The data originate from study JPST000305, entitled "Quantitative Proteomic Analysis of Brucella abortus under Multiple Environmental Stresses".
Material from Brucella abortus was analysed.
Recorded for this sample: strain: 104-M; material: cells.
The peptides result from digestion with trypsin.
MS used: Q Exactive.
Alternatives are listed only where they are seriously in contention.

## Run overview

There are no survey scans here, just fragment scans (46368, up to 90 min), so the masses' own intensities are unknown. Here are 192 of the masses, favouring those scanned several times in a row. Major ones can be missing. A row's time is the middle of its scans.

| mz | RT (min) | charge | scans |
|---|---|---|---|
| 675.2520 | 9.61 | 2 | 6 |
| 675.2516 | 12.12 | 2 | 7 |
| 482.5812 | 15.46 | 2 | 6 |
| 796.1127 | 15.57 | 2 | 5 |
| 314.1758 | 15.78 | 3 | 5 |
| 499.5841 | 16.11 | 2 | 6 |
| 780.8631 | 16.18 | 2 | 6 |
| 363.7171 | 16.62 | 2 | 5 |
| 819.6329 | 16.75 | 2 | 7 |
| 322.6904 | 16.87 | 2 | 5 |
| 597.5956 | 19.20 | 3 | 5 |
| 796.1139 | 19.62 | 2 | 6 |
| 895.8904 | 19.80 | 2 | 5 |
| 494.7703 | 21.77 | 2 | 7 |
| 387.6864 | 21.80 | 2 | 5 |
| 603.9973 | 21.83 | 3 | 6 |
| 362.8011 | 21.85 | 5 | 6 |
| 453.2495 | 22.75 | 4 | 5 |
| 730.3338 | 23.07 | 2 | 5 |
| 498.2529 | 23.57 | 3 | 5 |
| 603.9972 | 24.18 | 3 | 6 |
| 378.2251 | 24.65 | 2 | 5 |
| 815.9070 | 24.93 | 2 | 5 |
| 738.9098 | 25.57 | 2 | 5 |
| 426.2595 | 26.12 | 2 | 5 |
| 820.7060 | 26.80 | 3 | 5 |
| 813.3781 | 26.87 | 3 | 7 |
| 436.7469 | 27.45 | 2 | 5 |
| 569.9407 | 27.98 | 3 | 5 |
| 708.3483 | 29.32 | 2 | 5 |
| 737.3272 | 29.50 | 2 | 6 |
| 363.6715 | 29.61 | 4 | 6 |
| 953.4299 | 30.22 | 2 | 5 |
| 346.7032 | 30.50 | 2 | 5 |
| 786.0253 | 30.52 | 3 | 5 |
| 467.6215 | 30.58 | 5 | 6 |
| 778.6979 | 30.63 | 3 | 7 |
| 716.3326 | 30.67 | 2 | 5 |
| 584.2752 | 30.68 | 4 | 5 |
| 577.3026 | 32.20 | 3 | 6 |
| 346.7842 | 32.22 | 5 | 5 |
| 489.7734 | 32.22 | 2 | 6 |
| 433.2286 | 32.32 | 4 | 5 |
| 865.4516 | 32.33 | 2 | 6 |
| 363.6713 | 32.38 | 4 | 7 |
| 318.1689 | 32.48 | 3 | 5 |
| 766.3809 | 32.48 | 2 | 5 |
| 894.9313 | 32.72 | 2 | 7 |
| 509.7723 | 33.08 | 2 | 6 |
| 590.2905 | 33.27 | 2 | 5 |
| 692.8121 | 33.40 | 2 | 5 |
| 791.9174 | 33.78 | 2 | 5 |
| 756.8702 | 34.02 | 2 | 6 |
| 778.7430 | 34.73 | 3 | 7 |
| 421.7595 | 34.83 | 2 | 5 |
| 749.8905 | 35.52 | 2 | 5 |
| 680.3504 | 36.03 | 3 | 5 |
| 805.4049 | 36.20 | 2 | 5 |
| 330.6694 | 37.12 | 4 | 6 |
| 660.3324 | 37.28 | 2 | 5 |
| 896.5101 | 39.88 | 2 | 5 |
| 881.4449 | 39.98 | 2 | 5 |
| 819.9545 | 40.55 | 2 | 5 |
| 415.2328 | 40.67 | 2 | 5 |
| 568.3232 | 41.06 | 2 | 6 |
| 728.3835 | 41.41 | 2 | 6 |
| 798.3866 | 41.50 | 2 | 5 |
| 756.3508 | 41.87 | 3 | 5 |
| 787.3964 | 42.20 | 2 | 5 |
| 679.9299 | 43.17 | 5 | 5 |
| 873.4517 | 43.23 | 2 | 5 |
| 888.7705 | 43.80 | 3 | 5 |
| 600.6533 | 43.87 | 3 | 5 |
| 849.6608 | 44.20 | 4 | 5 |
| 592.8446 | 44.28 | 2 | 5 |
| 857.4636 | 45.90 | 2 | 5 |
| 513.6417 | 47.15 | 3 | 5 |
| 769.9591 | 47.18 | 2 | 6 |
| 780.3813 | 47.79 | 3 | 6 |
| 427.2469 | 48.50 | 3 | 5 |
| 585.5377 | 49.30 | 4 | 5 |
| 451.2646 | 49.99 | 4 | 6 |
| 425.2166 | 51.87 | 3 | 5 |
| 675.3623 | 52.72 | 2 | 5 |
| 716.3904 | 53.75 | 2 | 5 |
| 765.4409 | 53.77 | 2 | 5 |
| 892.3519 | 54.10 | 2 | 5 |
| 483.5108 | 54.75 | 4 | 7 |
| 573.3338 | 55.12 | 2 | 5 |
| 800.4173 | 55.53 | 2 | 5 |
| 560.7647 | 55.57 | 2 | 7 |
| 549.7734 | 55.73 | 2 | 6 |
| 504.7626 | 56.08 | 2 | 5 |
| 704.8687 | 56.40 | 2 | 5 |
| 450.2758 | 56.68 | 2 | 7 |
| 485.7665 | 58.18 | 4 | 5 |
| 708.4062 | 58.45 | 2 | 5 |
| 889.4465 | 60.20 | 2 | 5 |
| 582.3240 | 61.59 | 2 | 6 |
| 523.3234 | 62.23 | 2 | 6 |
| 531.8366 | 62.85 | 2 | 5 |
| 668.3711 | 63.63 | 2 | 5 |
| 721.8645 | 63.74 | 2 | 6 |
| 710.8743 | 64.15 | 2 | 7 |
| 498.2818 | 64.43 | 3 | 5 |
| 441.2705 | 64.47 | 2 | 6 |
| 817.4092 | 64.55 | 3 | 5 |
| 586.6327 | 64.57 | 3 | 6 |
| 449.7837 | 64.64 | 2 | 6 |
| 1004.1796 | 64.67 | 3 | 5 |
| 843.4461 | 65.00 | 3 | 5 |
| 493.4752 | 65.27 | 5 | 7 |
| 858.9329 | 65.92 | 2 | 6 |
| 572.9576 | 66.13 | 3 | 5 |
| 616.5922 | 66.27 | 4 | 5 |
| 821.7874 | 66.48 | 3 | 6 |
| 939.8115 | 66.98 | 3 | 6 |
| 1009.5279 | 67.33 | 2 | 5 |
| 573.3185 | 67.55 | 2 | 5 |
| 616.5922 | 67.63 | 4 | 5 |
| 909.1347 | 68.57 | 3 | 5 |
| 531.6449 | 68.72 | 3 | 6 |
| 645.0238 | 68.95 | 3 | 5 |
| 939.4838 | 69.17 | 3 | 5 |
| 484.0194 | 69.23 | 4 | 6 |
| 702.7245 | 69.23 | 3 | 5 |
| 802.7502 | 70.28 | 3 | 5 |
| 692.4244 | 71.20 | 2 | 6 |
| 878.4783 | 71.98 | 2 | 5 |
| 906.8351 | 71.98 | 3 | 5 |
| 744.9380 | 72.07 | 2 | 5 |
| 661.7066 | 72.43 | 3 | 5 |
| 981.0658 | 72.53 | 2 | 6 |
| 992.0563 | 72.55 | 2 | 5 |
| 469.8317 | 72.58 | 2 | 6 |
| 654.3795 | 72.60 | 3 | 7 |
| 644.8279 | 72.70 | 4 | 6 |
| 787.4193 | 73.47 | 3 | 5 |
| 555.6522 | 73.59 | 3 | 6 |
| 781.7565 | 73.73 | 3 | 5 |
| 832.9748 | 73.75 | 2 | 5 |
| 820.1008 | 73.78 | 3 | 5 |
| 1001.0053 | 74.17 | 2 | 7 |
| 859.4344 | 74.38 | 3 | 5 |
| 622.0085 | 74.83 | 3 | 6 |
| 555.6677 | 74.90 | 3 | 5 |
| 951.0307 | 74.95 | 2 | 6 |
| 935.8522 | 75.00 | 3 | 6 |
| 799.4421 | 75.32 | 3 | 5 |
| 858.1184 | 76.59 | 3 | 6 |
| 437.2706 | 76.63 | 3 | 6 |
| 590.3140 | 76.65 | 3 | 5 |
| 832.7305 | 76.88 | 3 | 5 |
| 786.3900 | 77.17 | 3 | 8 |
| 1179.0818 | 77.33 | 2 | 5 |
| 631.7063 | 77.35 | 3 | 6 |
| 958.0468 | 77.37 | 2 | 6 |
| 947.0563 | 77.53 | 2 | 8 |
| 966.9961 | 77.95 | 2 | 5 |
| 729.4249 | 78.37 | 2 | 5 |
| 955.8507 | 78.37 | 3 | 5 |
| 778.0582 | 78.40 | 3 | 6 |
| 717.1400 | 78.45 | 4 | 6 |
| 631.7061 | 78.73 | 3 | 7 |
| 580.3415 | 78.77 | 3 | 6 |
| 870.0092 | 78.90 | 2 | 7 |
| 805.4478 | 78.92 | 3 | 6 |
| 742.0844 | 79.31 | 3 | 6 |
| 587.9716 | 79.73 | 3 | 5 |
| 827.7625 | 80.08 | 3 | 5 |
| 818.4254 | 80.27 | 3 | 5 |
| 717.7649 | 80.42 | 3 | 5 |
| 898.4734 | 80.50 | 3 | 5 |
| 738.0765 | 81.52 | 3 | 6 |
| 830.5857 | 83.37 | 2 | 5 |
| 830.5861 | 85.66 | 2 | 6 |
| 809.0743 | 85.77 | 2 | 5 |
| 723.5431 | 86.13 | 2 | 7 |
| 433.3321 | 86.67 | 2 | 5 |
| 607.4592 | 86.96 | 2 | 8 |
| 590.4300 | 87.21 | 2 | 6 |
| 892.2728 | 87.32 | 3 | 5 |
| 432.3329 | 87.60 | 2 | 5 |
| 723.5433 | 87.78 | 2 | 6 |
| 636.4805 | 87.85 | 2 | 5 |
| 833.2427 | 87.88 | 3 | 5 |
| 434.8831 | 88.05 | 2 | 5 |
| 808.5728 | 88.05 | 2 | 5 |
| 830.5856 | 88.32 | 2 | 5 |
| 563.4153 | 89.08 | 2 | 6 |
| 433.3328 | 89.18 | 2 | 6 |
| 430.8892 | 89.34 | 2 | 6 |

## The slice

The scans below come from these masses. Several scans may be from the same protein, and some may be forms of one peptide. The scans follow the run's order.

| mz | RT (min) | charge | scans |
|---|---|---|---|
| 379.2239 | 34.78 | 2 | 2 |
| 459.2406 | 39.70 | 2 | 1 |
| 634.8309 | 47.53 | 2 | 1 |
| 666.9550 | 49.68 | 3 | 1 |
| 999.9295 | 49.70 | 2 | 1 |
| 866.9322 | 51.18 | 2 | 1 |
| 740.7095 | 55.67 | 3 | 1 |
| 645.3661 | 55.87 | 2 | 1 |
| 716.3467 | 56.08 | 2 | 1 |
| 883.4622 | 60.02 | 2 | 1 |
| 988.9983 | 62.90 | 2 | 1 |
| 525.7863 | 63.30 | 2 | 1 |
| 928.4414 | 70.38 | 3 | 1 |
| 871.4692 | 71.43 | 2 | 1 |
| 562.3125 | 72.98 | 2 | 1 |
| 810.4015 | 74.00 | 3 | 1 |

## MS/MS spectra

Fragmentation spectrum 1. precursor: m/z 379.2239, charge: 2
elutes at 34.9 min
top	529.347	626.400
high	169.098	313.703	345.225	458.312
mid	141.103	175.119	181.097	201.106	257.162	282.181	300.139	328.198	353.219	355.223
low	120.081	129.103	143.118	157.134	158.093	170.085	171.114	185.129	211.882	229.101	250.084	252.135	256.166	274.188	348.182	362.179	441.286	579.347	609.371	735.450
Labelled peaks: 175.119 y1, 274.188 y2, 345.225 y3, 458.312 y4, 529.347 y5, 626.400 y6, 313.703 y6^2, 229.101 b2, 300.139 b3, 158.093 y1-17, 257.162 y2-17, 328.198 y3-17, 441.286 y4-17, 609.371 y6-17, 201.106 a2, 141.103 int(PA-28), 143.118 int(AV-28), 157.134 int(AI-28), 169.098 int(PA), 171.114 int(AV), 185.129 int(AI), 256.166 int(AIA), 282.181 int(PAI), 353.219 int(PAIA)
Leading candidate: MPAIAVR
Confidence: high
Protein: Carboxynorspermidine/carboxyspermidine decarboxylase (nspC, Q57F25)

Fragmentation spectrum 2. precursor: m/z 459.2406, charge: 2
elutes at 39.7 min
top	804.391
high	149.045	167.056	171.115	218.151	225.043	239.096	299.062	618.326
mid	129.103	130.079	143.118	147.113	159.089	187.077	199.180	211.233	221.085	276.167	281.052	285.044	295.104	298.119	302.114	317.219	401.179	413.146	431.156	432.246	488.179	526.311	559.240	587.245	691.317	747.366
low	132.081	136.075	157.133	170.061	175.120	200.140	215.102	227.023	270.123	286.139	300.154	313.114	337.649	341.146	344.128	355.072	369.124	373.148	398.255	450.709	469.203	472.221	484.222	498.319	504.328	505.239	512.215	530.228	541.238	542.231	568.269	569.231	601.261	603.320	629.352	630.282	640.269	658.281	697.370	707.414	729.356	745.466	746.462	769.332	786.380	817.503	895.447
Labelled peaks: 147.113 y1, 218.151 y2, 317.219 y3, 432.246 y4, 618.326 y5, 747.366 y6, 804.391 y7, 171.115 b2, 300.154 b3, 601.261 b5, 129.103 y1-18, 200.140 y2-18, 729.356 y6-18, 786.380 y7-18, 143.118 a2, 286.139 int(DVA), 401.179 int(WDV), 413.146 int(EWD-18), 431.156 int(EWD), 472.221 int(WDVA), 488.179 int(GEWD), 530.228 int(EWDV), 159.089 immonium W
Leading candidate: LGEWDVAK
Confidence: high
Protein: Carboxynorspermidine/carboxyspermidine decarboxylase (nspC, Q57F25)

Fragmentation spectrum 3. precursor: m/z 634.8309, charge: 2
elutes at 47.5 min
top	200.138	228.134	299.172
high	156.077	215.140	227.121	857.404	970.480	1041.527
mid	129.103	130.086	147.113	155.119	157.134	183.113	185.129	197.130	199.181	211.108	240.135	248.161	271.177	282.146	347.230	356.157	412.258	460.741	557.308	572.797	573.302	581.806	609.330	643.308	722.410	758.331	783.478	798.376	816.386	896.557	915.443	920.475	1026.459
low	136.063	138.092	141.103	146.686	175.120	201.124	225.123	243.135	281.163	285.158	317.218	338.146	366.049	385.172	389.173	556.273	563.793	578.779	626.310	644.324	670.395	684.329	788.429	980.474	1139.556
Labelled peaks: 156.077 y1, 356.157 y3, 556.273 y5, 643.308 y6, 758.331 y7, 857.404 y8, 970.480 y9, 1041.527 y10, 228.134 b2, 299.172 b3, 412.258 b4, 338.146 y3-18, 211.108 b2-17, 281.163 b3-18, 282.146 b3-17, 609.330 b6-17, 200.138 a2, 271.177 a3, 626.310 p-17^2, 157.134 int(LA-28), 183.113 int(SI-18), 185.129 int(LA), 201.124 int(SI), 215.140 int(IE-28), 225.123 int(IE-18), 243.135 int(IE)
Leading candidate: NLAIVDSSIEAH
Confidence: high
Protein: Carboxynorspermidine/carboxyspermidine decarboxylase (nspC, Q57F25)

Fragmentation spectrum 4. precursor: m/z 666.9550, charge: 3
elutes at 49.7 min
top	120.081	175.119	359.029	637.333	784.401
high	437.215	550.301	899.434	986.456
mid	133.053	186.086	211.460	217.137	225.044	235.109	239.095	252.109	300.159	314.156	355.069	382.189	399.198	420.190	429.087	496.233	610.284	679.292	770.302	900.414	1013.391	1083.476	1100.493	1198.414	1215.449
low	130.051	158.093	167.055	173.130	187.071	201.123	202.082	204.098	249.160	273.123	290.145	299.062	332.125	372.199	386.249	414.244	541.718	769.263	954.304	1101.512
Labelled peaks: 175.119 y1, 290.145 y2, 437.215 y3, 550.301 y4, 637.333 y5, 784.401 y6, 899.434 y7, 986.456 y8, 1100.493 y9, 382.189 b3, 496.233 b4, 610.284 b5, 770.302 b6, 1013.391 b8, 1215.449 b10, 158.093 y1-17, 273.123 y2-17, 420.190 y3-17, 1083.476 y9-17, 541.718 b9-18^2, 1198.414 b10-17, 217.137 a2, 173.130 int(SL-28), 201.123 int(SL), 202.082 int(NS), 235.109 int(FS), 252.109 int(HN), 120.081 immonium F
Leading candidate: MIHNNC[+57.0215]ENSDFSLFDR
Confidence: high
Protein: Carboxynorspermidine/carboxyspermidine decarboxylase (nspC, Q57F25)

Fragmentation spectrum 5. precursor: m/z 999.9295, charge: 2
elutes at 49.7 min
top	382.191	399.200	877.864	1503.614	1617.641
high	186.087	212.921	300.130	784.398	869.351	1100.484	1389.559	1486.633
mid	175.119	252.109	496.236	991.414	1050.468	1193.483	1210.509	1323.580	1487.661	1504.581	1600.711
Same neutral mass as scan 4, at another charge and at about the same time. Recurring here: scan 4's b3, b4, y1, y6 and y9.
Labelled peaks: 175.119 y1, 784.398 y6, 1100.484 y9, 1389.559 y11, 1503.614 y12, 1617.641 y13, 877.864 y14^2, 382.191 b3, 496.236 b4, 869.351 y14-17^2, 991.414 p-17^2, 252.109 int(HN)
Leading candidate: MIHNNC[+57.0215]ENSDFSLFDR
Confidence: fairly high
Protein: Carboxynorspermidine/carboxyspermidine decarboxylase (nspC, Q57F25)

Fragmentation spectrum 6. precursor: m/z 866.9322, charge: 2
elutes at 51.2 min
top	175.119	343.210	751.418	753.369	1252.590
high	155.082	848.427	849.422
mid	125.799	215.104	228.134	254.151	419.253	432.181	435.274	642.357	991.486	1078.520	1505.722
Labelled peaks: 175.119 y1, 343.210 y3, 642.357 y6, 991.486 y9, 1078.520 y10, 1252.590 y12, 1505.722 y15, 753.369 y15^2, 228.134 b2, 155.082 int(PG), 254.151 int(PGV)
Leading candidate: LNPGVSSSSFDLADPAR
Confidence: fairly high
Protein: Carboxynorspermidine/carboxyspermidine decarboxylase (nspC, Q57F25)

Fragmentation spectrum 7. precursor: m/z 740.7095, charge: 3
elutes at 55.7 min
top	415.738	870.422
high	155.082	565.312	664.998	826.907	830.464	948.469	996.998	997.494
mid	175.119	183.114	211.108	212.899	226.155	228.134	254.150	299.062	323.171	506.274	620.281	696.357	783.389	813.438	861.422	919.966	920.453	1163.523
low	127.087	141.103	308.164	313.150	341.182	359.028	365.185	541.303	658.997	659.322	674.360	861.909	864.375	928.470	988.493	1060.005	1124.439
Against scan 6, this peptide measures about 487.26 Da heavier. Recurring here: that scan's b2 and y1. Moved by the same mass, divided by the ion's charge: that scan's y3 to 830.464 (y7 here), y15^2 to 996.998 (y19^2 here).
Labelled peaks: 175.119 y1, 506.274 y4, 830.464 y7, 415.738 y7^2, 565.312 y10^2, 696.357 y12^2, 783.389 y14^2, 826.907 y15^2, 870.422 y16^2, 919.966 y17^2, 948.469 y18^2, 996.998 y19^2, 664.998 y19^3, 228.134 b2, 813.438 y7-17, 928.470 y8-17, 861.422 y16-18^2, 861.909 y16-17^2, 211.108 b2-17, 308.164 b3-17, 365.185 b4-17, 127.087 int(PG-28), 155.082 int(PG), 254.150 int(PGV), 341.182 int(PGVS), 997.494 y19^2 isotope
Leading candidate: LNPGVSSSSFDLADPARPFSR
Confidence: high
Protein: Carboxynorspermidine/carboxyspermidine decarboxylase (nspC, Q57F25)

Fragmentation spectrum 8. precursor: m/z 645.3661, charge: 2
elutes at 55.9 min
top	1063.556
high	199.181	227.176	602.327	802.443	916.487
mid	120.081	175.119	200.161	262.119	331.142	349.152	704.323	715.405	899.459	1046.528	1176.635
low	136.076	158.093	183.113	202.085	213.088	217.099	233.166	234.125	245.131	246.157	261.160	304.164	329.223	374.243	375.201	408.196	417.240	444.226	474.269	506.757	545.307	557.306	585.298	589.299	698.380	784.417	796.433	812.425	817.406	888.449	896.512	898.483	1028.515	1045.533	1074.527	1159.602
Labelled peaks: 175.119 y1, 304.164 y2, 417.240 y3, 545.307 y4, 602.327 y5, 715.405 y6, 802.443 y7, 916.487 y8, 1063.556 y9, 1176.635 y10, 227.176 b2, 374.243 b3, 158.093 y1-17, 585.298 y5-17, 698.380 y6-17, 898.483 y8-18, 899.459 y8-17, 1045.533 y9-18, 1046.528 y9-17, 1159.602 y10-17, 557.306 b5-18, 199.181 a2, 202.085 int(NS), 233.166 int(IF-28), 234.125 int(FN-28), 261.160 int(IF), 262.119 int(FN), 331.142 int(FNS-18), 349.152 int(FNS), 375.201 int(IFN), 120.081 immonium F
Leading candidate: IIFNSIGQLER
Confidence: high
Protein: Carboxynorspermidine/carboxyspermidine decarboxylase (nspC, Q57F25)

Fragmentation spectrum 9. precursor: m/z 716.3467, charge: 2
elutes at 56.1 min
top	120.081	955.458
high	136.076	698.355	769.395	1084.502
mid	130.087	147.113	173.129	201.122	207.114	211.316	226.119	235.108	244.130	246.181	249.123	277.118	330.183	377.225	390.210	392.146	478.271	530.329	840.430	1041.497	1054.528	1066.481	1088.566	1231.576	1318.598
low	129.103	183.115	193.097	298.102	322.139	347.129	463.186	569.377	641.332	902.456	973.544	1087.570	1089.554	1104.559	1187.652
Labelled peaks: 147.113 y1, 246.181 y2, 377.225 y3, 478.271 y4, 641.332 y5, 698.355 y6, 769.395 y7, 840.430 y8, 955.458 y9, 1084.502 y10, 1231.576 y11, 1318.598 y12, 201.122 b2, 129.103 y1-18, 130.087 y1-17, 1066.481 y10-18, 183.115 b2-18, 330.183 b3-18, 173.129 a2, 207.114 int(SF-28), 235.108 int(SF), 249.123 int(FE-28), 277.118 int(FE), 322.139 int(GYT), 392.146 int(FED), 463.186 int(FEDA), 120.081 immonium F, 136.076 immonium Y
Leading candidate: LSFEDAAGYTMVK
Confidence: high
Protein: Carboxynorspermidine/carboxyspermidine decarboxylase (nspC, Q57F25)

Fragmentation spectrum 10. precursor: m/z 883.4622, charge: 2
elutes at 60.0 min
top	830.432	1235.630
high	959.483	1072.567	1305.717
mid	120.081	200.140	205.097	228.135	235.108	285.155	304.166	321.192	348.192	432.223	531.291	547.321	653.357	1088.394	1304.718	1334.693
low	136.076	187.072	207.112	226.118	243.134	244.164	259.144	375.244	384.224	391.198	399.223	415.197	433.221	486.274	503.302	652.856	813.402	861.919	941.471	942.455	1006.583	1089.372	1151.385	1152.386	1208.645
Labelled peaks: 547.321 y5, 830.432 y8, 959.483 y9, 1072.567 y10, 1235.630 y11, 1334.693 y12, 205.097 b2, 304.166 b3, 432.223 b4, 531.291 b5, 259.144 y2-17, 813.402 y8-17, 941.471 y9-18, 942.455 y9-17, 415.197 b4-17, 187.072 int(GE), 200.140 int(VQ-28), 228.135 int(VQ), 243.134 int(LE), 285.155 int(GVQ), 384.224 int(GVQV), 391.198 int(QVY), 120.081 immonium F, 136.076 immonium Y
Leading candidate: FGVQVYLEPGEASITR
Confidence: high
Protein: Carboxynorspermidine/carboxyspermidine decarboxylase (nspC, Q57F25)

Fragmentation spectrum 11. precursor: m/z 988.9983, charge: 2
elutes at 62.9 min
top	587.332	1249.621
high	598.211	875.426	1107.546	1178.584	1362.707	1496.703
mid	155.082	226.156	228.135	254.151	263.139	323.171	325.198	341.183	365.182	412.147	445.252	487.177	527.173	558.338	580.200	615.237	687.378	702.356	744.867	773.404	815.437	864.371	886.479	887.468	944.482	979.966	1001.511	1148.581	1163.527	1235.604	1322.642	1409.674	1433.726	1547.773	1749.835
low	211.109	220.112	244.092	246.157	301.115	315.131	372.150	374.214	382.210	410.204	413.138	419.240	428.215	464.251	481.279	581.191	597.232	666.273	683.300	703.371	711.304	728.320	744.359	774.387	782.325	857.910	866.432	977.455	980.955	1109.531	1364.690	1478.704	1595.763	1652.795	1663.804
Relative to scan 7, this peptide measures about 243.12 Da lighter. Shared peaks include that scan's b2. Moved by the same mass, divided by the ion's charge: scan 7's y7 to 587.332 (y5 here), y19^2 to 875.426 (y17^2 here).
Labelled peaks: 263.139 y2, 419.240 y3, 587.332 y5, 702.356 y6, 773.404 y7, 886.479 y8, 1001.511 y9, 1148.581 y10, 1235.604 y11, 1322.642 y12, 1409.674 y13, 1496.703 y14, 1595.763 y15, 1652.795 y16, 1749.835 y17, 875.426 y17^2, 228.135 b2, 382.210 b4, 481.279 b5, 1478.704 y14-18, 866.432 y17-18^2, 211.109 b2-17, 365.182 b4-17, 464.251 b5-17, 155.082 int(PG), 254.151 int(PGV), 325.198 int(PAR), 341.183 int(PGVS), 428.215 int(PGVSS)
Leading candidate: LNPGVSSSSFDLADPARPF
Confidence: fairly high
Protein: Carboxynorspermidine/carboxyspermidine decarboxylase (nspC, Q57F25)

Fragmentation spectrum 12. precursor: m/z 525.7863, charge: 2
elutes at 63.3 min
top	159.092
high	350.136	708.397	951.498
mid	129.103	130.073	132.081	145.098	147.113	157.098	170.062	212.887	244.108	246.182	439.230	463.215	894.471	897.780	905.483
Labelled peaks: 147.113 y1, 246.182 y2, 708.397 y6, 894.471 y7, 951.498 y8, 157.098 b2, 439.230 y7-17^2, 129.103 a2, 244.108 int(GW), 350.136 int(SFD), 159.092 immonium W
Leading candidate: VGWSFDLVK
Confidence: high
Protein: Ribosomal RNA small subunit methyltransferase G (rsmG, Q57AJ8)

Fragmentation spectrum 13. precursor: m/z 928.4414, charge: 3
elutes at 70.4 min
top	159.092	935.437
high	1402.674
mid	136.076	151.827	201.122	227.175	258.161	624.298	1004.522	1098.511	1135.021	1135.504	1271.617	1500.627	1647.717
Labelled peaks: 624.298 y5, 935.437 y8, 1098.511 y9, 1500.627 y13, 1647.717 y14, 1135.021 y21^2, 201.122 a2, 136.076 immonium Y, 159.092 immonium W
Leading candidate: VEWVSLGGGIHFTGEDYPVDAFC[+57.0215]AR with an M+1 precursor
Confidence: fairly high
Protein: Carboxynorspermidine/carboxyspermidine decarboxylase (nspC, Q57F25)

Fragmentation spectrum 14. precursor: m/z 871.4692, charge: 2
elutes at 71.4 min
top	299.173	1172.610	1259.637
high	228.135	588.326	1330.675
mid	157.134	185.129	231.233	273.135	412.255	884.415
Labelled peaks: 588.326 y4, 1172.610 y10, 1259.637 y11, 1330.675 y12, 185.129 b2, 299.173 b3, 412.255 b4, 157.134 a2, 228.135 int(IN)
Leading candidate: AINLASPSTLADLWNR
Confidence: fairly high
Protein: Ribosomal RNA small subunit methyltransferase G (rsmG, Q57AJ8)

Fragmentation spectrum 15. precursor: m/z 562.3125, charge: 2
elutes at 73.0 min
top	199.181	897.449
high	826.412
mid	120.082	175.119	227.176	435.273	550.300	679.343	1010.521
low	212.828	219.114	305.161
Labelled peaks: 175.119 y1, 435.273 y3, 550.300 y4, 679.343 y5, 826.412 y6, 897.449 y7, 227.176 b2, 305.161 y2-17, 199.181 a2, 219.114 int(AF), 120.082 immonium F
Leading candidate: LIAFEDLFR
Confidence: high
Protein: Ribosomal RNA small subunit methyltransferase G (rsmG, Q57AJ8)

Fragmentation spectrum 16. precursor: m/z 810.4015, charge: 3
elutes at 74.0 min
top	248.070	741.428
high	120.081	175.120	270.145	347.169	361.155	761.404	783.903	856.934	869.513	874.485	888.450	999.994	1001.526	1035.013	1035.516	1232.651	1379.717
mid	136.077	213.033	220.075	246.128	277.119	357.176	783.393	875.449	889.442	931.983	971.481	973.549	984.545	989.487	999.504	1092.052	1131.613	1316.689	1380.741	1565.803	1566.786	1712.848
Labelled peaks: 175.120 y1, 347.169 y3, 741.428 y7, 869.513 y8, 984.545 y9, 1131.613 y10, 1232.651 y11, 1379.717 y12, 1565.803 y14, 783.393 y14^2, 1712.848 y15, 856.934 y15^2, 999.504 y18^2, 1035.013 y19^2, 248.070 b2, 361.155 b3, 220.075 a2, 277.119 int(EF), 357.176 int(LAGD), 120.081 immonium F, 1035.516 y19^2 isotope
Leading candidate: SC[+57.0215]LAGDIFGEFTFDKPLAIGDR
Confidence: high
Protein: Carboxynorspermidine/carboxyspermidine decarboxylase (nspC, Q57F25)

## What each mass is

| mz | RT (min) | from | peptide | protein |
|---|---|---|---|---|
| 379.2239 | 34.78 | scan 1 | MPAIAVR | nspC |
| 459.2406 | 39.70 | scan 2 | LGEWDVAK | nspC |
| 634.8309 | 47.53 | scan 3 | NLAIVDSSIEAH | nspC |
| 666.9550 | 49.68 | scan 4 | MIHNNC[+57.0215]ENSDFSLFDR | nspC |
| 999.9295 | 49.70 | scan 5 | MIHNNC[+57.0215]ENSDFSLFDR | nspC |
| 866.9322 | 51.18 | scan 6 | LNPGVSSSSFDLADPAR | nspC |
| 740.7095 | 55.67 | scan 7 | LNPGVSSSSFDLADPARPFSR | nspC |
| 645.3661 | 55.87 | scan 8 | IIFNSIGQLER | nspC |
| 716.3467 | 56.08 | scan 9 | LSFEDAAGYTMVK | nspC |
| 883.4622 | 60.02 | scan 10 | FGVQVYLEPGEASITR | nspC |
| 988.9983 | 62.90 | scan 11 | LNPGVSSSSFDLADPARPF | nspC |
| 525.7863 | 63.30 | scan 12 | VGWSFDLVK | rsmG |
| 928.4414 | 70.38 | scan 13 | VEWVSLGGGIHFTGEDYPVDAFC[+57.0215]AR with an M+1 precursor | nspC |
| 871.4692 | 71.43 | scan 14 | AINLASPSTLADLWNR | rsmG |
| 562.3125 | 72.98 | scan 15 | LIAFEDLFR | rsmG |
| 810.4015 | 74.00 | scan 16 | SC[+57.0215]LAGDIFGEFTFDKPLAIGDR | nspC |

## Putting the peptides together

- Scans 1, 2, 3, 4, 5, 6, 7, 8, 9, 10, 11, 13 and 16: 12 peptides of Carboxynorspermidine/carboxyspermidine decarboxylase (nspC, Q57F25). These scans cover residues 96-106, 120-148, 160-175, 191-215, 223-238, 255-266, 294-328 and 337-343 of its 365 residues.
- Scans 12, 14 and 15: 3 peptides of Ribosomal RNA small subunit methyltransferase G (rsmG, Q57AJ8). These scans cover residues 25-33, 38-53 and 183-191 of its 213 residues.